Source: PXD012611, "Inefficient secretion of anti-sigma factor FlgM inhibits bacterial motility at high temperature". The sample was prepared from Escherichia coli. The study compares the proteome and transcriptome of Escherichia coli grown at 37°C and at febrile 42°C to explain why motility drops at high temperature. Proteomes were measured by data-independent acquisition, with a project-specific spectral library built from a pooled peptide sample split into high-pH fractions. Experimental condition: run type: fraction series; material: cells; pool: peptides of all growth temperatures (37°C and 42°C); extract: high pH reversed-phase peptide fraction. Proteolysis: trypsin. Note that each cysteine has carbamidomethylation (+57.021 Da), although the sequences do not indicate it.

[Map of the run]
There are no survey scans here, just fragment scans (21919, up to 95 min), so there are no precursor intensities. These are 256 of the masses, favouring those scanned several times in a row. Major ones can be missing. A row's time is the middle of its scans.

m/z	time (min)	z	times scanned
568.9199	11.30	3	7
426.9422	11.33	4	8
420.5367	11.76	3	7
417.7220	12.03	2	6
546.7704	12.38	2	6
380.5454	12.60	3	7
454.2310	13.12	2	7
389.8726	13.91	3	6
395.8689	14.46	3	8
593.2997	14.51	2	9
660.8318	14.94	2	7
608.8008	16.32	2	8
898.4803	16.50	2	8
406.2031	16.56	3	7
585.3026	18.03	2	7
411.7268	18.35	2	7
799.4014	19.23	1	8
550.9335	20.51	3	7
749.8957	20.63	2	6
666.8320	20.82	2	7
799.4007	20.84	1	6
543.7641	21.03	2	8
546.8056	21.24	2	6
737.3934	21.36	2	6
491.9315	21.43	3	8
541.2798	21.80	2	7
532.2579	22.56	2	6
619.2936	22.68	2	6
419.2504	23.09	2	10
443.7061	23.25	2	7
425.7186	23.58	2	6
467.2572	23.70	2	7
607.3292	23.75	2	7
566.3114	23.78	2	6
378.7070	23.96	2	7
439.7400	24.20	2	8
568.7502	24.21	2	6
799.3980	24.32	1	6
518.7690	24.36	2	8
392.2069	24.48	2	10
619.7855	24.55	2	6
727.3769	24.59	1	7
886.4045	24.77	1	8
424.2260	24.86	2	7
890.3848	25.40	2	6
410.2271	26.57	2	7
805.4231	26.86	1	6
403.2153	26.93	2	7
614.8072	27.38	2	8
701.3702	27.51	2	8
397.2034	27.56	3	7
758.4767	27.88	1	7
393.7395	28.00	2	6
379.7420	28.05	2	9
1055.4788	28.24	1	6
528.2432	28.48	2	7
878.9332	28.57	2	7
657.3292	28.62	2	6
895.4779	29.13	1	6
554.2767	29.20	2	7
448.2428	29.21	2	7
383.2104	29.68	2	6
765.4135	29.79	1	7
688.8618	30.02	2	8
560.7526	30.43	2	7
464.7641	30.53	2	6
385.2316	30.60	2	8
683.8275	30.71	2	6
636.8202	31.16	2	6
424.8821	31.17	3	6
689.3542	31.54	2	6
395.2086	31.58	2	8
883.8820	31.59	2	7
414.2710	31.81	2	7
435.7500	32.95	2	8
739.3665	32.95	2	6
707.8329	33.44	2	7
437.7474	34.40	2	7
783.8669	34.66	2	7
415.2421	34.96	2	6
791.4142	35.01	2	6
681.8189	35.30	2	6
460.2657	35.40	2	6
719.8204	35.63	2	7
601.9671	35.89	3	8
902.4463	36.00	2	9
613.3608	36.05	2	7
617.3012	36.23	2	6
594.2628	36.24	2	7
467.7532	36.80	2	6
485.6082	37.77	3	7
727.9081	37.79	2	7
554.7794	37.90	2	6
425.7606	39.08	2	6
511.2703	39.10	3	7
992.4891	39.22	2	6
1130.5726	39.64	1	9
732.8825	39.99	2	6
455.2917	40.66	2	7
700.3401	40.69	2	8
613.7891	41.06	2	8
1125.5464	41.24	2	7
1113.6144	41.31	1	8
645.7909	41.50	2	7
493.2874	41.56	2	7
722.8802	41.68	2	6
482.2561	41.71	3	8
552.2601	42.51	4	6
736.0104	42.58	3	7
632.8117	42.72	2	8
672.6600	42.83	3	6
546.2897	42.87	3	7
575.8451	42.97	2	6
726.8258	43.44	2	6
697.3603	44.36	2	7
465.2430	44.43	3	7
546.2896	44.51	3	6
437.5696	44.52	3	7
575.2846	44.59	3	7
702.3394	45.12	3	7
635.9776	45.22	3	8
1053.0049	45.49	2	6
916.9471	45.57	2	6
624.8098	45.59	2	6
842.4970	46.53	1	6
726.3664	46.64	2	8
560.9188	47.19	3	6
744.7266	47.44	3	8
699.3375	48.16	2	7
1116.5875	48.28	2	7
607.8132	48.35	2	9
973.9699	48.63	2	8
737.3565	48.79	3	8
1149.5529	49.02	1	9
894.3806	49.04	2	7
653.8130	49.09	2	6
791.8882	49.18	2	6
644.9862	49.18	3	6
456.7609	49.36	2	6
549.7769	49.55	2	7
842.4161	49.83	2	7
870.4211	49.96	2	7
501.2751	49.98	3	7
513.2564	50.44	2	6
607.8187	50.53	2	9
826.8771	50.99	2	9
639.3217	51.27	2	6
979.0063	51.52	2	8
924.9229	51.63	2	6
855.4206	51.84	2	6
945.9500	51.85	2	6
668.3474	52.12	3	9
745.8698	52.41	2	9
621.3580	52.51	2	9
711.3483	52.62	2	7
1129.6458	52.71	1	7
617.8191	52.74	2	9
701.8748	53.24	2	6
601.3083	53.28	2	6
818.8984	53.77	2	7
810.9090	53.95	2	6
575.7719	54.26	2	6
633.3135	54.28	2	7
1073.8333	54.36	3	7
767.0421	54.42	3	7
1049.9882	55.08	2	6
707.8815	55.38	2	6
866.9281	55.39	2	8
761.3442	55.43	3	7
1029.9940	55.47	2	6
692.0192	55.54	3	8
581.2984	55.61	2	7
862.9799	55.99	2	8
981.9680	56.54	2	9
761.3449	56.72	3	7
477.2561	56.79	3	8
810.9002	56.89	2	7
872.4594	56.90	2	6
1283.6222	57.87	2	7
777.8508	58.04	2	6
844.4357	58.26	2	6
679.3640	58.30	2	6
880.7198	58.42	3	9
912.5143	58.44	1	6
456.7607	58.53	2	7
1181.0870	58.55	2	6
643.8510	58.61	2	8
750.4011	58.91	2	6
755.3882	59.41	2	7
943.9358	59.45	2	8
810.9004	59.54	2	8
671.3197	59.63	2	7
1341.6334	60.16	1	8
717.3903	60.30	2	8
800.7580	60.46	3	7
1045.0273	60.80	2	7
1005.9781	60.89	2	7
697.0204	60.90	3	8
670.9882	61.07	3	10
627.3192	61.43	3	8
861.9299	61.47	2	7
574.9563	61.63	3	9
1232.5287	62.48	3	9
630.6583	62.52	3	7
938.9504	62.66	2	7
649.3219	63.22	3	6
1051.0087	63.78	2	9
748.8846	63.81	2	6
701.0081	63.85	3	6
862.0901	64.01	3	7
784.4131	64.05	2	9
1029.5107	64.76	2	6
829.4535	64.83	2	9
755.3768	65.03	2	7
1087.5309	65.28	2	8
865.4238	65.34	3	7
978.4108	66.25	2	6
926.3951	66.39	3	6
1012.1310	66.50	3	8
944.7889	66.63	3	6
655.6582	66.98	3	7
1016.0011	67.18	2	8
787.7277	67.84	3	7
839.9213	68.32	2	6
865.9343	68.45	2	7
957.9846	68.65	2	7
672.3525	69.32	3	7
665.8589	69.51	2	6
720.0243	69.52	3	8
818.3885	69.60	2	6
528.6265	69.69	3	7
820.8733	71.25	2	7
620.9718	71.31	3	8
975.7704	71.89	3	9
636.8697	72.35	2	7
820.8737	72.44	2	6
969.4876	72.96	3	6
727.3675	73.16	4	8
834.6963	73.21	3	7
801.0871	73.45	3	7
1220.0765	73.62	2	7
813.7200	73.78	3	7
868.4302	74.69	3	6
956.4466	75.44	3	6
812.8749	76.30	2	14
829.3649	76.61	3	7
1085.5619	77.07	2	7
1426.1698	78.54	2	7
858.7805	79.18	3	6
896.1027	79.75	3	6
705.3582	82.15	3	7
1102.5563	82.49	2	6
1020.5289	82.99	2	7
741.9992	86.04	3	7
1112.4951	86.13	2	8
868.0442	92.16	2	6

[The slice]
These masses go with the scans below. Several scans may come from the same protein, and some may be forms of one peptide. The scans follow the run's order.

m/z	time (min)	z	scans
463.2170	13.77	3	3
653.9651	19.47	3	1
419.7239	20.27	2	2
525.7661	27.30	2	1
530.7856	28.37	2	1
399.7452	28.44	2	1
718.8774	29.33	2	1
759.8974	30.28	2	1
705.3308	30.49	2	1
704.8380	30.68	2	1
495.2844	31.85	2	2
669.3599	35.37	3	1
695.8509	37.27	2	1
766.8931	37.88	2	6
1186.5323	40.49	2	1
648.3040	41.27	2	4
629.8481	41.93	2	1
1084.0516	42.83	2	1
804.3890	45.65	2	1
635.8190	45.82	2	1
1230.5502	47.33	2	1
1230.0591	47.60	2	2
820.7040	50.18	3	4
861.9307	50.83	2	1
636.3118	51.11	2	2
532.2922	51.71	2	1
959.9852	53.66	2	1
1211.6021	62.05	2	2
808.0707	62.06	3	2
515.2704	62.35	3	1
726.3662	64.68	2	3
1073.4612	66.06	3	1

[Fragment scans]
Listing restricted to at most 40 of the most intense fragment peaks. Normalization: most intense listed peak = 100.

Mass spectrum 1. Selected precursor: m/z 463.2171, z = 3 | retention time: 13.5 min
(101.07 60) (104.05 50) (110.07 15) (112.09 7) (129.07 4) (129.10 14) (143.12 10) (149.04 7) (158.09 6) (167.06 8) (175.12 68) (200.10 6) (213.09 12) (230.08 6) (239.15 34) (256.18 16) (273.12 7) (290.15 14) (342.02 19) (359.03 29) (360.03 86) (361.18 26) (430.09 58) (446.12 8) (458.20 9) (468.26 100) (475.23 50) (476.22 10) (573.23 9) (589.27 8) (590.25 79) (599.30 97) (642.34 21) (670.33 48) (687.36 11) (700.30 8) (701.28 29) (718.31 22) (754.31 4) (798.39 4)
Peak assignments: no ion series assigned
Possible peptides: unidentified
Part of the spectrum fits: VRPDMAQNNADR, 3+, precursor 462.89. Ions: 175.12 (y1), 256.18 (b2), 290.15 (y2), 361.18 (y3), 468.26 (b4), 475.23 (y4), 589.27 (y5), 599.30 (b5), 670.33 (b6), 798.39 (b7)

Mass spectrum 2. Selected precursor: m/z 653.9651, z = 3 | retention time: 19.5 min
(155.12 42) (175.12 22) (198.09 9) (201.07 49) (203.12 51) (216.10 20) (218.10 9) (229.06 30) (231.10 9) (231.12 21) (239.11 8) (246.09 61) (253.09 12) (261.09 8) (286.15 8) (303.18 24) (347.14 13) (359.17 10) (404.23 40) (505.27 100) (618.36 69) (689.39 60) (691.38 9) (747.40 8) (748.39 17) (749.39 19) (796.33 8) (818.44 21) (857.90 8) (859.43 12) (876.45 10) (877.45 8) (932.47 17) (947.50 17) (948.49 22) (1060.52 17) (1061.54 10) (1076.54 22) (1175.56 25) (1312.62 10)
Peak assignments: 175.12 (y1), 303.18 (y3), 404.23 (y4), 505.27 (y5), 618.36 (y6), 689.39 (y7), 818.44 (y8), 932.47 (y9), 1175.56 (y11), 1312.62 (y12), 857.90 (y16++), 246.09 (b2), 347.14 (b3), 286.15 (y3-NH3), 229.06 (b2-NH3), 218.10 (a2), 198.09 (int(NT-H2O)), 216.10 (int(NT)), 231.10 (int(TE)), 239.11 (int(TH)), 253.09 (int(HD))
Possible peptides:
  MNTEATHDQNEALTTGAR - 99%
From: Cytoskeleton protein RodZ (rodZ, Q7ABM8)

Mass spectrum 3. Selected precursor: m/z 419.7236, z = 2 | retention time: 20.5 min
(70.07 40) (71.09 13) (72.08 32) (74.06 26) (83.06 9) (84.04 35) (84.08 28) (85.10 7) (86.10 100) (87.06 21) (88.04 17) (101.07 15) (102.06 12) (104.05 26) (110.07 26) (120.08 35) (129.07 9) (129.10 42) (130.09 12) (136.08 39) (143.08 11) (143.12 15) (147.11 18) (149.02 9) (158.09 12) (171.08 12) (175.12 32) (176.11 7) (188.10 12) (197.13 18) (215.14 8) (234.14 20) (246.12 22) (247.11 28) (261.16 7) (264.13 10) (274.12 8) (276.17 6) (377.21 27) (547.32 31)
Peak assignments: 175.12 (y1), 276.17 (y2), 377.21 (y3), 547.32 (y5), 158.09 (y1-NH3), 274.12 (b2-H2O), 101.07 (a1), 264.13 (a2), 74.06 (imm. T), 84.04 (imm. Q-NH3), 86.10 (imm. L/I), 136.08 (imm. Y)
Possible peptides:
  QYGLTTR - 99%
From: 5-oxoprolinase subunit A (pxpA, Q8X9C8)

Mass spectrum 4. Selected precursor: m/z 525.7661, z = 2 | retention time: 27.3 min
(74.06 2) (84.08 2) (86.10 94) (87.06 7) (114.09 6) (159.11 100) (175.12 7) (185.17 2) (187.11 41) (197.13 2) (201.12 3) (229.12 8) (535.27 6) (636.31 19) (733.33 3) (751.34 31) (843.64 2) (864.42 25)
Peak assignments: 175.12 (y1), 535.27 (y4), 636.31 (y5), 751.34 (y6), 864.42 (y7), 187.11 (b2), 733.33 (y6-H2O), 159.11 (a2), 201.12 (int(ID-CO)), 229.12 (int(ID)), 74.06 (imm. T), 86.10 (imm. L/I)
Possible peptides:
  SVIDTMQTR - 99%
From: 2-methylisocitrate lyase (prpB, P77541)

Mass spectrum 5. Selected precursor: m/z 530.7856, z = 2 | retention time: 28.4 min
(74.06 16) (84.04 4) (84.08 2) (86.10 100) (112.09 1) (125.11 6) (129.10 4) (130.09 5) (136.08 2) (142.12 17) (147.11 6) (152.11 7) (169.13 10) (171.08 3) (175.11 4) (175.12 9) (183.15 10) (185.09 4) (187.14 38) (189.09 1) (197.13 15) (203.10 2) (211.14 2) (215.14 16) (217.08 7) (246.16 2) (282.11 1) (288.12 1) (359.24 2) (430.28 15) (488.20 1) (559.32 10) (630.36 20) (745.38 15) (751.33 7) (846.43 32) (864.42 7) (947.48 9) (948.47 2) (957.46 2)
Peak assignments: 175.12 (y1), 246.16 (y2), 359.24 (y3), 430.28 (y4), 559.32 (y5), 630.36 (y6), 745.38 (y7), 846.43 (y8), 947.48 (y9), 215.14 (b2), 197.13 (b2-H2O), 187.14 (a2), 175.11 (int(TT-CO)), 185.09 (int(TT-H2O)), 189.09 (int(TD-CO)), 203.10 (int(TT)), 217.08 (int(TD)), 288.12 (int(TDA)), 74.06 (imm. T), 84.04 (imm. E-H2O), 86.10 (imm. L/I), 112.09 (imm. R-NH3)
Possible peptides:
  LTTDAEALAR - 99%
From: HTH-type transcriptional regulator YhaJ (yhaJ, P67661)

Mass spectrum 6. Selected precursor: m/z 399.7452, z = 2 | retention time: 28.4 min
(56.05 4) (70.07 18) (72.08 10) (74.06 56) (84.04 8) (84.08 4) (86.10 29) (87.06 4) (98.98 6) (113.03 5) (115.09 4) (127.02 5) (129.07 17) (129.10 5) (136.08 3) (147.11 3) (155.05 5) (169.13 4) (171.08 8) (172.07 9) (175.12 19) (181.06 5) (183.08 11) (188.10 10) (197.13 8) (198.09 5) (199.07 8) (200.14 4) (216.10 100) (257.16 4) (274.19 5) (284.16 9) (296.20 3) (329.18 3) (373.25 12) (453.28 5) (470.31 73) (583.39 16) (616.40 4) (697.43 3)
Peak assignments: 175.12 (y1), 274.19 (y2), 373.25 (y3), 470.31 (y4), 583.39 (y5), 697.43 (y6), 216.10 (b2), 329.18 (b3), 257.16 (y2-NH3), 453.28 (y4-NH3), 198.09 (b2-H2O), 199.07 (b2-NH3), 74.06 (a1), 188.10 (a2), 169.13 (int(PV-CO)), 197.13 (int(PV)), 296.20 (int(PVV)), 70.07 (imm. P), 72.08 (imm. V), 86.10 (imm. L/I), 87.06 (imm. N)
Possible peptides:
  TNLPVVR - 99%
From: N-acetylglucosamine repressor (nagC, P0AF22)

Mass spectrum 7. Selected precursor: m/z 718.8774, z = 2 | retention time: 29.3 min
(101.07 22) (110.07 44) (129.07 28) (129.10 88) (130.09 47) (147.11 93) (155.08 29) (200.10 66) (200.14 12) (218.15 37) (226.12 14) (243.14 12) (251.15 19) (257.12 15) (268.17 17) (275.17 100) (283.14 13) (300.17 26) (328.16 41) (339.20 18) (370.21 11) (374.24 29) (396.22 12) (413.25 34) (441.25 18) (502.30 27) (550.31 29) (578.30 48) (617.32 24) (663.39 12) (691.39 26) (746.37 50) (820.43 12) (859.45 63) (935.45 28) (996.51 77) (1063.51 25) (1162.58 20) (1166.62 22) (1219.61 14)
Peak assignments: 147.11 (y1), 218.15 (y2), 275.17 (y3), 374.24 (y4), 502.30 (y5), 617.32 (y6), 746.37 (y7), 859.45 (y8), 996.51 (y9), 1166.62 (y11), 129.07 (b2), 200.10 (b3), 328.16 (b5), 441.25 (b6), 578.30 (b7), 691.39 (b8), 820.43 (b9), 935.45 (b10), 1063.51 (b11), 1162.58 (b12), 1219.61 (b13), 129.10 (y1-H2O), 130.09 (y1-NH3), 200.14 (y2-H2O), 101.07 (a2), 300.17 (a5), 413.25 (a6), 550.31 (a7), 663.39 (a8), 251.15 (int(LH)), 257.12 (int(GAAG)), 110.07 (imm. H)
Possible peptides:
  AGAAGLHIEDQVGAK - 99%
From: 2-methylisocitrate lyase (prpB, P77541)

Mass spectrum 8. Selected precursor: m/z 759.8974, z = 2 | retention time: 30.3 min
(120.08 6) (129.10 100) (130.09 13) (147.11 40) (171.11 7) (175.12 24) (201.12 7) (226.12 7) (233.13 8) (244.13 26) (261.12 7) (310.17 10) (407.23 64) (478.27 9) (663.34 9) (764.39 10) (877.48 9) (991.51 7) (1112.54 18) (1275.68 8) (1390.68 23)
Peak assignments: 147.11 (y1), 310.17 (y2), 407.23 (y3), 478.27 (y4), 663.34 (y6), 764.39 (y7), 877.48 (y8), 991.51 (y9), 1275.68 (y12), 1390.68 (y13), 244.13 (b2), 129.10 (y1-H2O), 130.09 (y1-NH3), 226.12 (b2-H2O), 233.13 (int(PY-CO)), 261.12 (int(PY))
Possible peptides:
  KDGNLNLTGQAPYK - 99%
From: Cytoskeleton protein RodZ (rodZ, Q7ABM8)

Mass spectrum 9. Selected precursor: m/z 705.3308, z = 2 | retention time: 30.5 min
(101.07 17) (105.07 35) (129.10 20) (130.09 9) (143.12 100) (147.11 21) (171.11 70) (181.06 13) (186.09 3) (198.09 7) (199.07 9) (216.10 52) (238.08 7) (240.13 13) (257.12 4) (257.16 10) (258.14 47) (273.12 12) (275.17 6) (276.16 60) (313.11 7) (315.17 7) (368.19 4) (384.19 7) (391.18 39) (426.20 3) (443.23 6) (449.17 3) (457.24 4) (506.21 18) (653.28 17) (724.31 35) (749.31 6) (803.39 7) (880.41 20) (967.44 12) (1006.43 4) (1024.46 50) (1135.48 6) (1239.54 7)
Peak assignments: 147.11 (y1), 276.16 (y2), 391.18 (y3), 506.21 (y4), 653.28 (y5), 724.31 (y6), 880.41 (y8), 967.44 (y9), 1024.46 (y10), 1239.54 (y12), 171.11 (b2), 258.14 (b3), 443.23 (b5), 129.10 (y1-H2O), 130.09 (y1-NH3), 1135.48 (y11-NH3), 240.13 (b3-H2O), 368.19 (b4-H2O), 426.20 (b5-NH3), 143.12 (a2), 186.09 (int(QG)), 198.09 (int(SQ-H2O)), 216.10 (int(SQ)), 273.12 (int(SQG)), 315.17 (int(SGVA)), 449.17 (int(AFDN[Deamidated])), 101.07 (imm. Q)
Possible peptides:
  GLSQGSGVAFDN[Deamidated]EK - 99%
From: Maltoporin (lamB, Q8X5W7)

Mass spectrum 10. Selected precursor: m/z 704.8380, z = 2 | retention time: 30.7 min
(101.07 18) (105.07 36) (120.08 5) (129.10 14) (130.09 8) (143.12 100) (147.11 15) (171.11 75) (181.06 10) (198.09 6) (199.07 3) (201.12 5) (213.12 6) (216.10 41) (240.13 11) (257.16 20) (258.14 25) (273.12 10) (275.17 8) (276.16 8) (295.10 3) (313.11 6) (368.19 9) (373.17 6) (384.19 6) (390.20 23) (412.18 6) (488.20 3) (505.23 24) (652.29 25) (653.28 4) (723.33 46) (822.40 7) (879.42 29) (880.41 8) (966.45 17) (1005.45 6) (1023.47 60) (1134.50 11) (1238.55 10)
Compared with scan 9, the neutral mass is about 0.99 Da lighter. The peaks in common include scan 9's b2, b3, y1 and y2. Moved by the same mass: that scan's y3 to 390.20, y4 to 505.23, y5 to 652.29, y6 to 723.33, y8 to 879.42.
Peak assignments: 147.11 (y1), 276.16 (y2), 390.20 (y3), 505.23 (y4), 652.29 (y5), 723.33 (y6), 822.40 (y7), 879.42 (y8), 966.45 (y9), 1023.47 (y10), 171.11 (b2), 258.14 (b3), 129.10 (y1-H2O), 130.09 (y1-NH3), 373.17 (y3-NH3), 488.20 (y4-NH3), 1134.50 (y11-NH3), 240.13 (b3-H2O), 368.19 (b4-H2O), 143.12 (a2), 198.09 (int(SQ-H2O)), 201.12 (int(LS)), 216.10 (int(SQ)), 273.12 (int(SQG)), 101.07 (imm. Q), 120.08 (imm. F)
Possible peptides:
  GLSQGSGVAFDNEK - 99%
From: Maltoporin (lamB, Q8X5W7)

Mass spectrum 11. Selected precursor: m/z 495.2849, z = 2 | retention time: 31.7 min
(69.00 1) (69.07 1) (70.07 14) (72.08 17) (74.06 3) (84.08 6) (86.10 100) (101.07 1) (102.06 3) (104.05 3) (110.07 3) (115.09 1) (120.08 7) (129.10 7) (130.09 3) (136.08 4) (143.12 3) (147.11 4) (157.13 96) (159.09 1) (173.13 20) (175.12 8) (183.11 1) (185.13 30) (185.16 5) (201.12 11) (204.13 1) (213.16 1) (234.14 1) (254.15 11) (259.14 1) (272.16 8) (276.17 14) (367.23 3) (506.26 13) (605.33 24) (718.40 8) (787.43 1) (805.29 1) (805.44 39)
Peak assignments: 175.12 (y1), 276.17 (y2), 506.26 (y4), 605.33 (y5), 718.40 (y6), 805.44 (y7), 185.13 (b2), 272.16 (b3), 259.14 (y2-NH3), 787.43 (y7-H2O), 254.15 (b3-H2O), 367.23 (b4-H2O), 157.13 (a2), 173.13 (int(IS-CO)), 183.11 (int(IS-H2O)), 185.16 (int(IV-CO)), 201.12 (int(IS)), 213.16 (int(IV)), 72.08 (imm. V), 74.06 (imm. T), 86.10 (imm. L/I), 102.06 (imm. E)
Possible peptides:
  AISIVTETR - 99%
From: N-acetylglucosamine repressor (nagC, P0AF22)

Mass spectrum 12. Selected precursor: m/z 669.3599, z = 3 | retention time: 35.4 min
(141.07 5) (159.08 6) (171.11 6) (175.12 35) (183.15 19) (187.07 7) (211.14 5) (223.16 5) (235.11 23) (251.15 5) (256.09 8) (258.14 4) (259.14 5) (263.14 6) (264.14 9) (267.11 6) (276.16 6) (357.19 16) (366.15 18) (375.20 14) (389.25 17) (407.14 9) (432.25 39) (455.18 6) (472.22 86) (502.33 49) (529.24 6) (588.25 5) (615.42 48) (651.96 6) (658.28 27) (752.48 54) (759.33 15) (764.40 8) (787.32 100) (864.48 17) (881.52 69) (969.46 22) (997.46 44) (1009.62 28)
Peak assignments: no ion series assigned
Possible peptides: unknown

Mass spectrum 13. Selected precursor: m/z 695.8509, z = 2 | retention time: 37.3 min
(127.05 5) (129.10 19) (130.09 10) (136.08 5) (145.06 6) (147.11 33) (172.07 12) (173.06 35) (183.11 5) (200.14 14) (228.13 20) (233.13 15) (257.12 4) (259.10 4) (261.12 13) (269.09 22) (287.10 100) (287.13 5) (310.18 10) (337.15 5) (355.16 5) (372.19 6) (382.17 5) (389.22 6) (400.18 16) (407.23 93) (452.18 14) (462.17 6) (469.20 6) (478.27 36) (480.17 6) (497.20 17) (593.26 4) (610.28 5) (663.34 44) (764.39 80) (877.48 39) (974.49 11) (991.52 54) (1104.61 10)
Compared with scan 8, the neutral mass is about 128.09 Da lighter. Recurring here: scan 8's y1, y2, y3, y4, y6, y7, y8 and y9.
Peak assignments: 147.11 (y1), 310.18 (y2), 407.23 (y3), 478.27 (y4), 663.34 (y6), 764.39 (y7), 877.48 (y8), 991.52 (y9), 1104.61 (y10), 173.06 (b2), 287.10 (b3), 400.18 (b4), 129.10 (y1-H2O), 130.09 (y1-NH3), 389.22 (y3-H2O), 974.49 (y9-NH3), 269.09 (b3-H2O), 382.17 (b4-H2O), 497.20 (b5-NH3), 610.28 (b6-NH3), 145.06 (a2), 259.10 (a3), 372.19 (a4), 172.07 (int(GN)), 200.14 (int(NL-CO)), 228.13 (int(NL)), 233.13 (int(PY-CO)), 257.12 (int(GQA)), 261.12 (int(PY)), 136.08 (imm. Y)
Possible peptides:
  DGNLNLTGQAPYK - 99%
From: Cytoskeleton protein RodZ (rodZ, Q7ABM8)

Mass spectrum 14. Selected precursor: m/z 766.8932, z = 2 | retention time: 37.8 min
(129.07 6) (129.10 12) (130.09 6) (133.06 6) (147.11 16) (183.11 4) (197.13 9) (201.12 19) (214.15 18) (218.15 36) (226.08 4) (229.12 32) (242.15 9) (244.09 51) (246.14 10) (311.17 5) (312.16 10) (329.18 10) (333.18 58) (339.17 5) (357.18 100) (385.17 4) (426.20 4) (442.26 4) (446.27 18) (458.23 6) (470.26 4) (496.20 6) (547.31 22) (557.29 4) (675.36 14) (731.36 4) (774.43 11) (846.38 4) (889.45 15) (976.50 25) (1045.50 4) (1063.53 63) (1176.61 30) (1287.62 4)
Peak assignments: no ion series assigned
Possible peptides: no reliable match

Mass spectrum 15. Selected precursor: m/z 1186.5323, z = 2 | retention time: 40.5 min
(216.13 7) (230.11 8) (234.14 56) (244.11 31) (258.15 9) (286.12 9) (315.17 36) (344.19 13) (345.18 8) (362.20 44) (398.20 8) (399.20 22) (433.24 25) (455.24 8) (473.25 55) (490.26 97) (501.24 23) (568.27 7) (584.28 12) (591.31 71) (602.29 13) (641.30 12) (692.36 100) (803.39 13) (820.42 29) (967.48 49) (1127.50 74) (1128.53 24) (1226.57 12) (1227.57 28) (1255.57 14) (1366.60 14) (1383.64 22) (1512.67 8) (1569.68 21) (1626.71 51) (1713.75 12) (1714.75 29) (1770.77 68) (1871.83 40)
Peak assignments: 234.14 (y2), 362.20 (y3), 433.24 (y4), 490.26 (y5), 591.31 (y6), 692.36 (y7), 820.42 (y8), 967.48 (y9), 1127.50 (y10), 1255.57 (y11), 1383.64 (y12), 1512.67 (y13), 1569.68 (y14), 1626.71 (y15), 1713.75 (y16), 1770.77 (y17), 1871.83 (y18), 258.15 (b3), 315.17 (b4), 501.24 (b5), 602.29 (b6), 216.13 (y2-H2O), 344.19 (y3-H2O), 345.18 (y3-NH3), 803.39 (y8-NH3), 1366.60 (y12-NH3), 584.28 (b6-H2O), 641.30 (b7-H2O), 473.25 (a5), 230.11 (int(QT)), 244.11 (int(GW))
Possible peptides:
  SGIGWTGSGGEQQCFQTTGAQSK - 99%
From: Maltoporin (lamB, Q8X5W7)

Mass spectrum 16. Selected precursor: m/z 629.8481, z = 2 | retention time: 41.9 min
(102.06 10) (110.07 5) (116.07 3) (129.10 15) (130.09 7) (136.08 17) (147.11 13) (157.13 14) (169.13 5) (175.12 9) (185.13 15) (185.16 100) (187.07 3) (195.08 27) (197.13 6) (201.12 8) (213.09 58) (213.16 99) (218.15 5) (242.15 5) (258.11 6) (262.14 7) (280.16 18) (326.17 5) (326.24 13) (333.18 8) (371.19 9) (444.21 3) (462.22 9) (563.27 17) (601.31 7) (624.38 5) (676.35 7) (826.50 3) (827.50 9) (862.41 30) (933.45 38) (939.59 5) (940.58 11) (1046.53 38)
Peak assignments: 147.11 (y1), 262.14 (y2), 333.18 (y3), 462.22 (y4), 563.27 (y5), 676.35 (y6), 862.41 (y8), 933.45 (y9), 1046.53 (y10), 213.16 (b2), 326.24 (b3), 129.10 (y1-H2O), 130.09 (y1-NH3), 444.21 (y4-H2O), 185.16 (a2), 157.13 (int(IA-CO)), 185.13 (int(IA)), 187.07 (int(GE)), 242.15 (int(IAG)), 258.11 (int(AGE)), 371.19 (int(IAGE)), 102.06 (imm. E)
Possible peptides:
  IVIAGEITEADK - 99%
From: N-acetylglucosamine repressor (nagC, P0AF22)

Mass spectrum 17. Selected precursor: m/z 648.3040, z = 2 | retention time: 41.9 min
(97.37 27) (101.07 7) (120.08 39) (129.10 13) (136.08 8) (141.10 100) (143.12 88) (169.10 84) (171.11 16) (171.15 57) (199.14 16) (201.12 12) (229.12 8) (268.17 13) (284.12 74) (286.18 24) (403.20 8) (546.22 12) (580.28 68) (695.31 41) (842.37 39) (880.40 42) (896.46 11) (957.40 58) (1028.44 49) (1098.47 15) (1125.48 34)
Peak assignments: 580.28 (y6), 695.31 (y7), 842.37 (y8), 957.40 (y9), 1028.44 (y10), 1125.48 (y11), 171.11 (b2), 268.17 (b3), 143.12 (a2), 141.10 (int(PA-CO)), 169.10 (int(PA)), 284.12 (int(PAD)), 546.22 (int(PADFN[Deamidated])), 120.08 (imm. F)
Possible peptides:
  AVPADFN[Deamidated]GGSFGR - 99%
From: Maltoporin (lamB, Q8X5W7)

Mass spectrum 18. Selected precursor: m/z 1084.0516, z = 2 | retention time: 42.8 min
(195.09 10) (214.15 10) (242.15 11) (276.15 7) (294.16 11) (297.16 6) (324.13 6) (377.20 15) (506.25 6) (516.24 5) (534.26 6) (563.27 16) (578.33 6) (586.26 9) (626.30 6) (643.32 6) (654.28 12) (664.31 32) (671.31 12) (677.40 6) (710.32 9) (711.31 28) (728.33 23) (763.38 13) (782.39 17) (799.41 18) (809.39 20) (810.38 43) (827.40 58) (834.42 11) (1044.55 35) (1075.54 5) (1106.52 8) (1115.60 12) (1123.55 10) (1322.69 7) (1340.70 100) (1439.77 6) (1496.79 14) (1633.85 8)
Peak assignments: 276.15 (y2), 377.20 (y3), 506.25 (y4), 563.27 (y5), 664.31 (y6), 763.38 (y7), 834.42 (y8), 1044.55 (y10), 1340.70 (y13), 1439.77 (y14), 1496.79 (y15), 1633.85 (y16), 242.15 (b2), 534.26 (b4), 671.31 (b5), 728.33 (b6), 827.40 (b7), 1123.55 (b10), 1322.69 (y13-H2O), 516.24 (b4-H2O), 654.28 (b5-NH3), 710.32 (b6-H2O), 711.31 (b6-NH3), 809.39 (b7-H2O), 810.38 (b7-NH3), 1106.52 (b10-NH3), 214.15 (a2), 643.32 (a5), 799.41 (a7), 1075.54 (precursor-NH3++), 195.09 (int(HG)), 294.16 (int(HGV)), 297.16 (int(PQA)), 324.13 (int(EHG)), 578.33 (int(PQAPLA))
Possible peptides:
  QIYEHGVPQAPLAVTGETEK - 99%
From: DNA gyrase subunit B (gyrB, P0AES7)

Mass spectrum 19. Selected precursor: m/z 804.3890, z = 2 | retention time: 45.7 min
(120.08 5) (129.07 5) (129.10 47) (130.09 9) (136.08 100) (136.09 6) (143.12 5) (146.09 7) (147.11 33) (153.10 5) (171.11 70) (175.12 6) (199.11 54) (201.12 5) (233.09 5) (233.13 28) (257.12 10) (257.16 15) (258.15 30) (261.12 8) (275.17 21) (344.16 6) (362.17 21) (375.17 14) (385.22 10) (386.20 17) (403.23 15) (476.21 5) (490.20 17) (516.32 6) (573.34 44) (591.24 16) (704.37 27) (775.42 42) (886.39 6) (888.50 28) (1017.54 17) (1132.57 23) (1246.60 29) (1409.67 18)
Peak assignments: 147.11 (y1), 275.17 (y2), 403.23 (y3), 516.32 (y4), 573.34 (y5), 704.37 (y6), 775.42 (y7), 888.50 (y8), 1017.54 (y9), 1132.57 (y10), 1246.60 (y11), 1409.67 (y12), 199.11 (b2), 362.17 (b3), 476.21 (b4), 591.24 (b5), 129.10 (y1-H2O), 130.09 (y1-NH3), 257.16 (y2-H2O), 258.15 (y2-NH3), 385.22 (y3-H2O), 386.20 (y3-NH3), 344.16 (b3-H2O), 886.39 (b8-H2O), 171.11 (a2), 233.13 (int(PY-CO)), 257.12 (int(QQ)), 261.12 (int(PY)), 375.17 (int(PYN)), 490.20 (int(PYND)), 136.08 (imm. Y)
Possible peptides:
  TPYNDELAMGLQQK - 99%
From: Uncharacterized protein YddB (yddB, P31827)

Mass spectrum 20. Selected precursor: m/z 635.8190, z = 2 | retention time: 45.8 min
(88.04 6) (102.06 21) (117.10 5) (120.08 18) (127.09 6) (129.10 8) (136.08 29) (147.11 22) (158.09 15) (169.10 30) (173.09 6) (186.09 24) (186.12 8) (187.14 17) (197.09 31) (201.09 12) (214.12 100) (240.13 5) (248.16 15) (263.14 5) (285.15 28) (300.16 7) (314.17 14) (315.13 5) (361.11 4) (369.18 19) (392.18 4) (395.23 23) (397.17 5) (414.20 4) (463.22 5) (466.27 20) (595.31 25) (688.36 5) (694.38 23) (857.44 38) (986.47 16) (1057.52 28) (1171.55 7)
Peak assignments: 147.11 (y1), 248.16 (y2), 395.23 (y3), 466.27 (y4), 595.31 (y5), 694.38 (y6), 857.44 (y7), 986.47 (y8), 1057.52 (y9), 214.12 (b2), 285.15 (b3), 414.20 (b4), 129.10 (y1-H2O), 197.09 (b2-NH3), 397.17 (b4-NH3), 186.12 (a2), 158.09 (int(NA-CO)), 173.09 (int(AE-CO)), 186.09 (int(NA)), 201.09 (int(AE)), 263.14 (int(YV)), 300.16 (int(VEA)), 315.13 (int(NAE)), 392.18 (int(EYV)), 463.22 (int(AEYV)), 102.06 (imm. E), 120.08 (imm. F), 136.08 (imm. Y)
Possible peptides:
  VNAEYVEAFTK - 99%
From: ATP synthase subunit alpha (atpA, P0ABB2)

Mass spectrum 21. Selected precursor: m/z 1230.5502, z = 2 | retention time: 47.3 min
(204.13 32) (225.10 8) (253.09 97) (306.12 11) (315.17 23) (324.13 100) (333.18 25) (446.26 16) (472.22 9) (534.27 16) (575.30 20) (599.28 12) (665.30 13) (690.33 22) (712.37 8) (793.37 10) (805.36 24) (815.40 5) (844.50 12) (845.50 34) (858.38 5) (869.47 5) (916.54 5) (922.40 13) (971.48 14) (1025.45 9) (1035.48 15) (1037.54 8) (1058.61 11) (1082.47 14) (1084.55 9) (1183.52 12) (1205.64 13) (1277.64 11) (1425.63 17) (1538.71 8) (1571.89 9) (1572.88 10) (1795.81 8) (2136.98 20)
Peak assignments: 204.13 (y2), 333.18 (y3), 446.26 (y4), 575.30 (y5), 690.33 (y6), 805.36 (y7), 1025.45 (y9), 1082.47 (y10), 1183.52 (y11), 1425.63 (y13), 1538.71 (y14), 1795.81 (y16), 2136.98 (y19), 253.09 (b2), 324.13 (b3), 534.27 (b5), 665.30 (b6), 793.37 (b7), 922.40 (b8), 1035.48 (b9), 315.17 (y3-H2O), 306.12 (b3-H2O), 225.10 (a2), 599.28 (int(PLMQE)), 712.37 (int(PLMQEI))
Possible peptides:
  DHAPLMQEINQTGGYN[Deamidated]DEIEGK - 99%
From: ATP synthase subunit alpha (atpA, P0ABB2)

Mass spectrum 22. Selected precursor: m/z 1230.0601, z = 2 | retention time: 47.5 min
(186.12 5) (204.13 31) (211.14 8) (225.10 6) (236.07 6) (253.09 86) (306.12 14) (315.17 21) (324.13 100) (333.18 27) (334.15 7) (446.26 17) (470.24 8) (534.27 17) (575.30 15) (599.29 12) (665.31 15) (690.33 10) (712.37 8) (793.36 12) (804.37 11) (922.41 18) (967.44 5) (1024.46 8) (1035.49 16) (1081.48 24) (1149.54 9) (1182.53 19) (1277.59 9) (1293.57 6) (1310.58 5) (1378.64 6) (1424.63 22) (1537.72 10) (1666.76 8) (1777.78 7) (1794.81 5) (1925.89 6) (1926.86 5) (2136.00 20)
Compared with scan 21, this peptide measures about 0.98 Da lighter. The peaks in common include scan 21's b7, b8, b9, y2, y3, y4, y5 and y6. Shifted by that mass: that scan's y7 to 804.37, y9 to 1024.46, y10 to 1081.48, y11 to 1182.53, y13 to 1424.63.
Peak assignments: 204.13 (y2), 333.18 (y3), 446.26 (y4), 575.30 (y5), 690.33 (y6), 804.37 (y7), 967.44 (y8), 1024.46 (y9), 1081.48 (y10), 1182.53 (y11), 1310.58 (y12), 1424.63 (y13), 1537.72 (y14), 1666.76 (y15), 1794.81 (y16), 2136.00 (y19), 253.09 (b2), 324.13 (b3), 534.27 (b5), 665.31 (b6), 793.36 (b7), 922.41 (b8), 1035.49 (b9), 1149.54 (b10), 1277.59 (b11), 1378.64 (b12), 186.12 (y2-H2O), 315.17 (y3-H2O), 1293.57 (y12-NH3), 1777.78 (y16-NH3), 306.12 (b3-H2O), 225.10 (a2), 211.14 (int(PL)), 470.24 (int(PLMQ)), 599.29 (int(PLMQE)), 712.37 (int(PLMQEI))
Possible peptides:
  DHAPLMQEINQTGGYNDEIEGK - 99%
From: ATP synthase subunit alpha (atpA, P0ABB2)

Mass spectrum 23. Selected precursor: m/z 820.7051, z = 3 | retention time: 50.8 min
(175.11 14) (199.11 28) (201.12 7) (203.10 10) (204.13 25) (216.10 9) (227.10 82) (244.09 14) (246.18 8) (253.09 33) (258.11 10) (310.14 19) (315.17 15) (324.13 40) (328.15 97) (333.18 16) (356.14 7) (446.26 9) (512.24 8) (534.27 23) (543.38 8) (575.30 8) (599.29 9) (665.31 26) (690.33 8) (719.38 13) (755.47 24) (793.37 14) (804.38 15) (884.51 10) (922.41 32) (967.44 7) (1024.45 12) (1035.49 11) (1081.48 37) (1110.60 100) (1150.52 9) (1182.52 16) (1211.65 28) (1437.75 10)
Same neutral mass as scan 21, in a different charge state, but 3 min later. A modification may sit on another residue here, which would move the fragments between the two sites. The peaks in common include scan 21's b7, b8, b9, y2, y3, y4, y5 and y6.
Peak assignments: 204.13 (y2), 333.18 (y3), 446.26 (y4), 575.30 (y5), 690.33 (y6), 804.38 (y7), 967.44 (y8), 1024.45 (y9), 1081.48 (y10), 1182.52 (y11), 253.09 (b2), 324.13 (b3), 534.27 (b5), 665.31 (b6), 793.37 (b7), 922.41 (b8), 1035.49 (b9), 1150.52 (b10), 315.17 (y3-H2O), 216.10 (int(TGG)), 244.09 (int(N[Deamidated]Q)), 258.11 (int(QE)), 599.29 (int(PLMQE))
Possible peptides:
  DHAPLMQEIN[Deamidated]QTGGYNDEIEGK - 98%
From: ATP synthase subunit alpha (atpA, P0ABB2)

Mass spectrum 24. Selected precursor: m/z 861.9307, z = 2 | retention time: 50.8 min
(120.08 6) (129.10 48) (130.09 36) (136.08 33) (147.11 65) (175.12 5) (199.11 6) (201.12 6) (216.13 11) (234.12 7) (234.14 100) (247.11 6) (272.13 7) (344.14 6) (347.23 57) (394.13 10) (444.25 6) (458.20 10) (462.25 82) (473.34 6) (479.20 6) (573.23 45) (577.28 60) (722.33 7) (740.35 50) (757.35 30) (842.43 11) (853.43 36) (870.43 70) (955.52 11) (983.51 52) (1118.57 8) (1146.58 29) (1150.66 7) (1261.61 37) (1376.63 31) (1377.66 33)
Peak assignments: 147.11 (y1), 234.14 (y2), 347.23 (y3), 462.25 (y4), 577.28 (y5), 740.35 (y6), 853.43 (y7), 272.13 (b2), 458.20 (b4), 573.23 (b5), 757.35 (b7), 870.43 (b8), 983.51 (b9), 1146.58 (b10), 1261.61 (b11), 1376.63 (b12), 129.10 (y1-H2O), 130.09 (y1-NH3), 216.13 (y2-H2O), 444.25 (y4-H2O), 722.33 (y6-H2O), 955.52 (a9), 201.12 (int(LS)), 344.14 (int(DDL)), 394.13 (int(YDD)), 136.08 (imm. Y)
Possible peptides:
  DRGEDALIIYDDLSK - 99%
From: ATP synthase subunit alpha (atpA, P0ABB2)

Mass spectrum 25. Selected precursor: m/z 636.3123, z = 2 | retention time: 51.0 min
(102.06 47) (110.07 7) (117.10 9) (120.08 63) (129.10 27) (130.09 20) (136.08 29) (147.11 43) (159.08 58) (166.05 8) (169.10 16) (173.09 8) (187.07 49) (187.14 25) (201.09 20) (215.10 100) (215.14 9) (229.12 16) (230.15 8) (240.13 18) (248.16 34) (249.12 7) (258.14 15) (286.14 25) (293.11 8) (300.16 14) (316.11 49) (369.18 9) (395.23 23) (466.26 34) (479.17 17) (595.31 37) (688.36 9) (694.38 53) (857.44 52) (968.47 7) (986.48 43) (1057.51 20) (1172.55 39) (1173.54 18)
Relative to scan 20, the neutral mass is about 0.99 Da heavier. The peaks in common include scan 20's y2, y3, y4, y5, y6, y7, y8 and y9. Shifted by that mass: that scan's b2 to 215.10, b3 to 286.14.
Peak assignments: 147.11 (y1), 248.16 (y2), 395.23 (y3), 466.26 (y4), 595.31 (y5), 694.38 (y6), 857.44 (y7), 986.48 (y8), 1057.51 (y9), 1172.55 (y10), 215.10 (b2), 286.14 (b3), 129.10 (y1-H2O), 130.09 (y1-NH3), 230.15 (y2-H2O), 968.47 (y8-H2O), 258.14 (a3), 159.08 (int(N[Deamidated]A-CO)), 173.09 (int(AE-CO)), 187.07 (int(N[Deamidated]A)), 201.09 (int(AE)), 229.12 (int(VE)), 249.12 (int(FT)), 293.11 (int(EY)), 300.16 (int(VEA)), 316.11 (int(N[Deamidated]AE)), 479.17 (int(N[Deamidated]AEY)), 102.06 (imm. E), 120.08 (imm. F), 136.08 (imm. Y)
Possible peptides:
  VN[Deamidated]AEYVEAFTK - 99%
From: ATP synthase subunit alpha (atpA, P0ABB2)

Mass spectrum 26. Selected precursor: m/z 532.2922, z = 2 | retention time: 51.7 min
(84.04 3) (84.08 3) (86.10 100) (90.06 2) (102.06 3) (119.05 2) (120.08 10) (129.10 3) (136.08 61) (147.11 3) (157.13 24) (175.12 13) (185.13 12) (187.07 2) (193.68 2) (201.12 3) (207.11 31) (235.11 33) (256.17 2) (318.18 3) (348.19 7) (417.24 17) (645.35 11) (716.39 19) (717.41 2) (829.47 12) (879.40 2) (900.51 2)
Peak assignments: 175.12 (y1), 417.24 (y3), 645.35 (y5), 716.39 (y6), 829.47 (y7), 900.51 (y8), 235.11 (b2), 348.19 (b3), 207.11 (a2), 157.13 (int(AI-CO)), 185.13 (int(AI)), 256.17 (int(AIA)), 84.04 (imm. E-H2O), 86.10 (imm. L/I), 102.06 (imm. E), 136.08 (imm. Y)
Possible peptides:
  YAIALN[Deamidated]LER - 98%
From: ATP synthase subunit alpha (atpA, P0ABB2)

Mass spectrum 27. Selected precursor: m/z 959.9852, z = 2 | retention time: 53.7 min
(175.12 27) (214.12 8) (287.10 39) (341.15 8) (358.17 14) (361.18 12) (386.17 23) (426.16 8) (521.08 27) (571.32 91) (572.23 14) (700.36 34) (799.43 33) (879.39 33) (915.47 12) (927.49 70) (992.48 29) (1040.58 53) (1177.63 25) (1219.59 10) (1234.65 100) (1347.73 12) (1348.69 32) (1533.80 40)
Peak assignments: 175.12 (y1), 361.18 (y3), 571.32 (y5), 700.36 (y6), 799.43 (y7), 927.49 (y8), 1040.58 (y9), 1177.63 (y10), 1234.65 (y11), 1347.73 (y12), 1533.80 (y14), 287.10 (b3), 386.17 (b4), 572.23 (b6), 879.39 (b9), 992.48 (b10), 426.16 (b5-NH3), 358.17 (a4), 214.12 (int(NV))
Possible peptides:
  N[Deamidated]GNVGEIGHIQVEPLGER - 85%
  NGN[Deamidated]VGEIGHIQVEPLGER - 10%
Too few site-determining ions to place the modification firmly.
From: N-acetylglucosamine repressor (nagC, P0AF22)

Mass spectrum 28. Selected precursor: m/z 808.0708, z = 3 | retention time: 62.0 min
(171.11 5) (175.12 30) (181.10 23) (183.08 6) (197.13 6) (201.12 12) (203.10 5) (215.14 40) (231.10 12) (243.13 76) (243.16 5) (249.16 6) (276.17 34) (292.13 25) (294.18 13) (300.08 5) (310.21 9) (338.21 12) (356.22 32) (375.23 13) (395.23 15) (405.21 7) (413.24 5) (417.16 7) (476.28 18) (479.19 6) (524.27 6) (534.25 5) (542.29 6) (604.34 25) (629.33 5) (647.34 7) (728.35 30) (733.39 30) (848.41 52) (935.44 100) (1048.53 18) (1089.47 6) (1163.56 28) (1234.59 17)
Peak assignments: 175.12 (y1), 276.17 (y2), 375.23 (y3), 476.28 (y4), 604.34 (y5), 733.39 (y6), 848.41 (y7), 935.44 (y8), 1048.53 (y9), 1163.56 (y10), 1234.59 (y11), 243.13 (b2), 356.22 (b3), 647.34 (b5), 338.21 (b3-H2O), 629.33 (b5-H2O), 215.14 (a2), 201.12 (int(LS)), 203.10 (int(TE-CO)), 231.10 (int(TE)), 405.21 (int(IYQ)), 413.24 (int(PTLT)), 417.16 (int(TEAD))
Possible peptides:
  ELIYQPTLTEADLSDEQTVTR - 99%
From: DNA gyrase subunit B (gyrB, P0AES7)

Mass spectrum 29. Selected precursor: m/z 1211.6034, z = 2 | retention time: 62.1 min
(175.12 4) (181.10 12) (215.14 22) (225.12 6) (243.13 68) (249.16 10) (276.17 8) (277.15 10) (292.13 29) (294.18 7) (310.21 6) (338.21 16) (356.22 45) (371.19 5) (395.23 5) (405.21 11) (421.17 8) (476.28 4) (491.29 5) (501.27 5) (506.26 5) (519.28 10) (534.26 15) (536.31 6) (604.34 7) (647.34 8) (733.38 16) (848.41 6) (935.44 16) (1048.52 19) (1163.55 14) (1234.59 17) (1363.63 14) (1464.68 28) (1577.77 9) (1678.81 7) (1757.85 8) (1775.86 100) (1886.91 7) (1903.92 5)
Same neutral mass as scan 28, at another charge and at about the same time. Shared peaks include that scan's y4, y5, y6, y7, y8, y9, y10 and y11.
Peak assignments: 175.12 (y1), 276.17 (y2), 476.28 (y4), 604.34 (y5), 733.38 (y6), 848.41 (y7), 935.44 (y8), 1048.52 (y9), 1163.55 (y10), 1234.59 (y11), 1363.63 (y12), 1464.68 (y13), 1577.77 (y14), 1678.81 (y15), 1775.86 (y16), 1903.92 (y17), 243.13 (b2), 356.22 (b3), 519.28 (b4), 647.34 (b5), 1757.85 (y16-H2O), 1886.91 (y17-NH3), 225.12 (b2-H2O), 338.21 (b3-H2O), 501.27 (b4-H2O), 215.14 (a2), 491.29 (a4), 249.16 (int(IY-CO)), 277.15 (int(IY)), 292.13 (int(YQ)), 405.21 (int(IYQ))
Possible peptides:
  ELIYQPTLTEADLSDEQTVTR - 99%
From: DNA gyrase subunit B (gyrB, P0AES7)

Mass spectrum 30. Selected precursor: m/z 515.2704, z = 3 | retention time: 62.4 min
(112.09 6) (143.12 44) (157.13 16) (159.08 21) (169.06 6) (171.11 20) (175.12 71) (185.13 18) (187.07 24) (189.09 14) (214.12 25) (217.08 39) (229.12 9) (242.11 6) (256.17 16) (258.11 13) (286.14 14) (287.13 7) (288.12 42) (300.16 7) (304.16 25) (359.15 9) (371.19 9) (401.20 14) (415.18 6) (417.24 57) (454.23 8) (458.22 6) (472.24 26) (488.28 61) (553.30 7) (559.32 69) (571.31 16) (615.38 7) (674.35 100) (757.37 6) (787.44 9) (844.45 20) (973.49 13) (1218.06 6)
Peak assignments: 175.12 (y1), 304.16 (y2), 417.24 (y3), 488.28 (y4), 559.32 (y5), 674.35 (y6), 787.44 (y7), 844.45 (y8), 973.49 (y9), 217.08 (b2), 288.12 (b3), 401.20 (b4), 472.24 (b5), 571.31 (b6), 757.37 (b8), 287.13 (y2-NH3), 454.23 (b5-H2O), 553.30 (b6-H2O), 189.09 (a2), 143.12 (int(AV-CO)), 157.13 (int(AL-CO)), 159.08 (int(DA-CO)), 171.11 (int(AV)), 185.13 (int(AL)), 187.07 (int(DA)), 229.12 (int(VE)), 256.17 (int(ALA)), 258.11 (int(DAA)), 286.14 (int(VEG)), 300.16 (int(DAL)), 371.19 (int(DALA)), 415.18 (int(EGLD)), 112.09 (imm. R-NH3)
Possible peptides:
  TDALAVEGLDAAIER - 99%
From: 2-methylisocitrate lyase (prpB, P77541)

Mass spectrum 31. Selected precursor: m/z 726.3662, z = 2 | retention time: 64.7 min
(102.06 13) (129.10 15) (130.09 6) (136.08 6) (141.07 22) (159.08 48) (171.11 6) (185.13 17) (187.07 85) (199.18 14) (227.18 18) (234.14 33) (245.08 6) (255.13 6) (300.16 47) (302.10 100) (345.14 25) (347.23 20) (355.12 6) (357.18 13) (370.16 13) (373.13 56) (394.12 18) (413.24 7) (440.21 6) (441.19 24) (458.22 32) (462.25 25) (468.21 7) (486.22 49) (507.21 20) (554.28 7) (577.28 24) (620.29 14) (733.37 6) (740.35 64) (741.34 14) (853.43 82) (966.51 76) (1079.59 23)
Compared with scan 24, the neutral mass is about 271.13 Da lighter. Recurring here: that scan's y2, y3, y4, y5, y6 and y7. Shifted by that mass: that scan's b4 to 187.07 (b2 here), b5 to 302.10 (b3 here), b7 to 486.22 (b5 here).
Peak assignments: 234.14 (y2), 347.23 (y3), 462.25 (y4), 577.28 (y5), 740.35 (y6), 853.43 (y7), 966.51 (y8), 1079.59 (y9), 187.07 (b2), 302.10 (b3), 373.13 (b4), 486.22 (b5), 129.10 (y1-H2O), 130.09 (y1-NH3), 355.12 (b4-H2O), 468.21 (b5-H2O), 159.08 (a2), 345.14 (a4), 458.22 (a5), 185.13 (int(AL)), 199.18 (int(LI-CO)), 227.18 (int(LI)), 245.08 (int(ED)), 300.16 (int(DAL)), 394.12 (int(YDD)), 507.21 (int(IYDD)), 102.06 (imm. E), 136.08 (imm. Y)
Possible peptides:
  GEDALIIYDDLSK - 99%
From: ATP synthase subunit alpha (atpA, P0ABB2)

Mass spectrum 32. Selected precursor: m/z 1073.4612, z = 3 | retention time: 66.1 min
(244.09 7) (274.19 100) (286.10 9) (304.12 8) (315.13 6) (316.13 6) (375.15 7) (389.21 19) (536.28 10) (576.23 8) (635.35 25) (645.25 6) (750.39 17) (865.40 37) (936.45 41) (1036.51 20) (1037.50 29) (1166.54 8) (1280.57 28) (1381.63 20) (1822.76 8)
Peak assignments: 274.19 (y2), 389.21 (y3), 536.28 (y4), 635.35 (y5), 750.39 (y6), 865.40 (y7), 936.45 (y8), 1037.50 (y9), 1166.54 (y10), 1280.57 (y11), 1381.63 (y12), 1822.76 (y15), 304.12 (b3), 375.15 (b4), 576.23 (b7), 286.10 (b3-H2O), 645.25 (b8-H2O), 244.09 (int(NE)), 315.13 (int(EAGG)), 316.13 (int(SNN))
Possible peptides:
  SSEAGGSSSFASNNIYDYTNETAN[Deamidated]DVFDVR - 99%
From: Maltoporin (lamB, Q8X5W7)

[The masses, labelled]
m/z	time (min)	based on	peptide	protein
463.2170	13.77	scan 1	unknown	-
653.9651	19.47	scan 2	MNTEATHDQNEALTTGAR	rodZ
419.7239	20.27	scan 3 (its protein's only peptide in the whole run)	QYGLTTR	pxpA (rests on one peptide)
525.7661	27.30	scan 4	SVIDTMQTR	prpB
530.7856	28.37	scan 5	LTTDAEALAR	yhaJ
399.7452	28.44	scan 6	TNLPVVR	nagC
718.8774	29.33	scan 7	AGAAGLHIEDQVGAK	prpB
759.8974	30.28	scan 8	KDGNLNLTGQAPYK	rodZ
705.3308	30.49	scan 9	GLSQGSGVAFDN[Deamidated]EK	lamB
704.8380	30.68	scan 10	GLSQGSGVAFDNEK	lamB
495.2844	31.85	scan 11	AISIVTETR	nagC
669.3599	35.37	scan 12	unknown	-
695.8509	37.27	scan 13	DGNLNLTGQAPYK	rodZ
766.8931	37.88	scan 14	unknown	-
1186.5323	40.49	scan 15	SGIGWTGSGGEQQCFQTTGAQSK	lamB
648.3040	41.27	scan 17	AVPADFN[Deamidated]GGSFGR	lamB
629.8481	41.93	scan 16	IVIAGEITEADK	nagC
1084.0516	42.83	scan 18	QIYEHGVPQAPLAVTGETEK	gyrB
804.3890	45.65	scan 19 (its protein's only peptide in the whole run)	TPYNDELAMGLQQK	yddB (rests on one peptide)
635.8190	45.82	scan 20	VNAEYVEAFTK	atpA
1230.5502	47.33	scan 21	DHAPLMQEINQTGGYN[Deamidated]DEIEGK	atpA
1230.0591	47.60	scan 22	DHAPLMQEINQTGGYNDEIEGK	atpA
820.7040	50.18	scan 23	DHAPLMQEIN[Deamidated]QTGGYNDEIEGK	atpA
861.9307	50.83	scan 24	DRGEDALIIYDDLSK	atpA
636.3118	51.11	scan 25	VN[Deamidated]AEYVEAFTK	atpA
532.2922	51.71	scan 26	YAIALN[Deamidated]LER	atpA
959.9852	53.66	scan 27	N[Deamidated]GNVGEIGHIQVEPLGER (site uncertain)	nagC
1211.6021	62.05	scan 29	ELIYQPTLTEADLSDEQTVTR	gyrB
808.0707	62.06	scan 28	ELIYQPTLTEADLSDEQTVTR	gyrB
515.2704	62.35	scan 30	TDALAVEGLDAAIER	prpB
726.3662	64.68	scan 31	GEDALIIYDDLSK	atpA
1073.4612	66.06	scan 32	SSEAGGSSSFASNNIYDYTNETAN[Deamidated]DVFDVR	lamB

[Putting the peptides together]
- Scans 2, 8 and 13: 3 peptides of Cytoskeleton protein RodZ (rodZ, Q7ABM8). These scans cover residues 1-18 and 282-295 of its 337 residues.
- Scans 4, 7 and 30: 3 peptides of 2-methylisocitrate lyase (prpB, P77541). These scans cover residues 107-121, 159-173 and 262-270 of its 296 residues.
- Scans 6, 11, 16 and 27: 4 peptides of N-acetylglucosamine repressor (nagC, P0AF22). These scans cover residues 76-84, 239-256, 338-349 and 369-375 of its 406 residues.
- Scans 9, 10, 15, 17 and 32: 4 peptides of Maltoporin (lamB, Q8X5W7). These scans cover residues 34-56, 171-200, 270-283 and 418-430 of its 446 residues.
- Scans 18, 28 and 29: 2 peptides of DNA gyrase subunit B (gyrB, P0AES7). These scans cover residues 143-162 and 608-628 of its 804 residues.
- Scans 20, 21, 22, 23, 24, 25, 26 and 31: 5 peptides of ATP synthase subunit alpha (atpA, P0ABB2). These scans cover residues 60-68, 251-265, 304-314 and 478-499 of its 513 residues.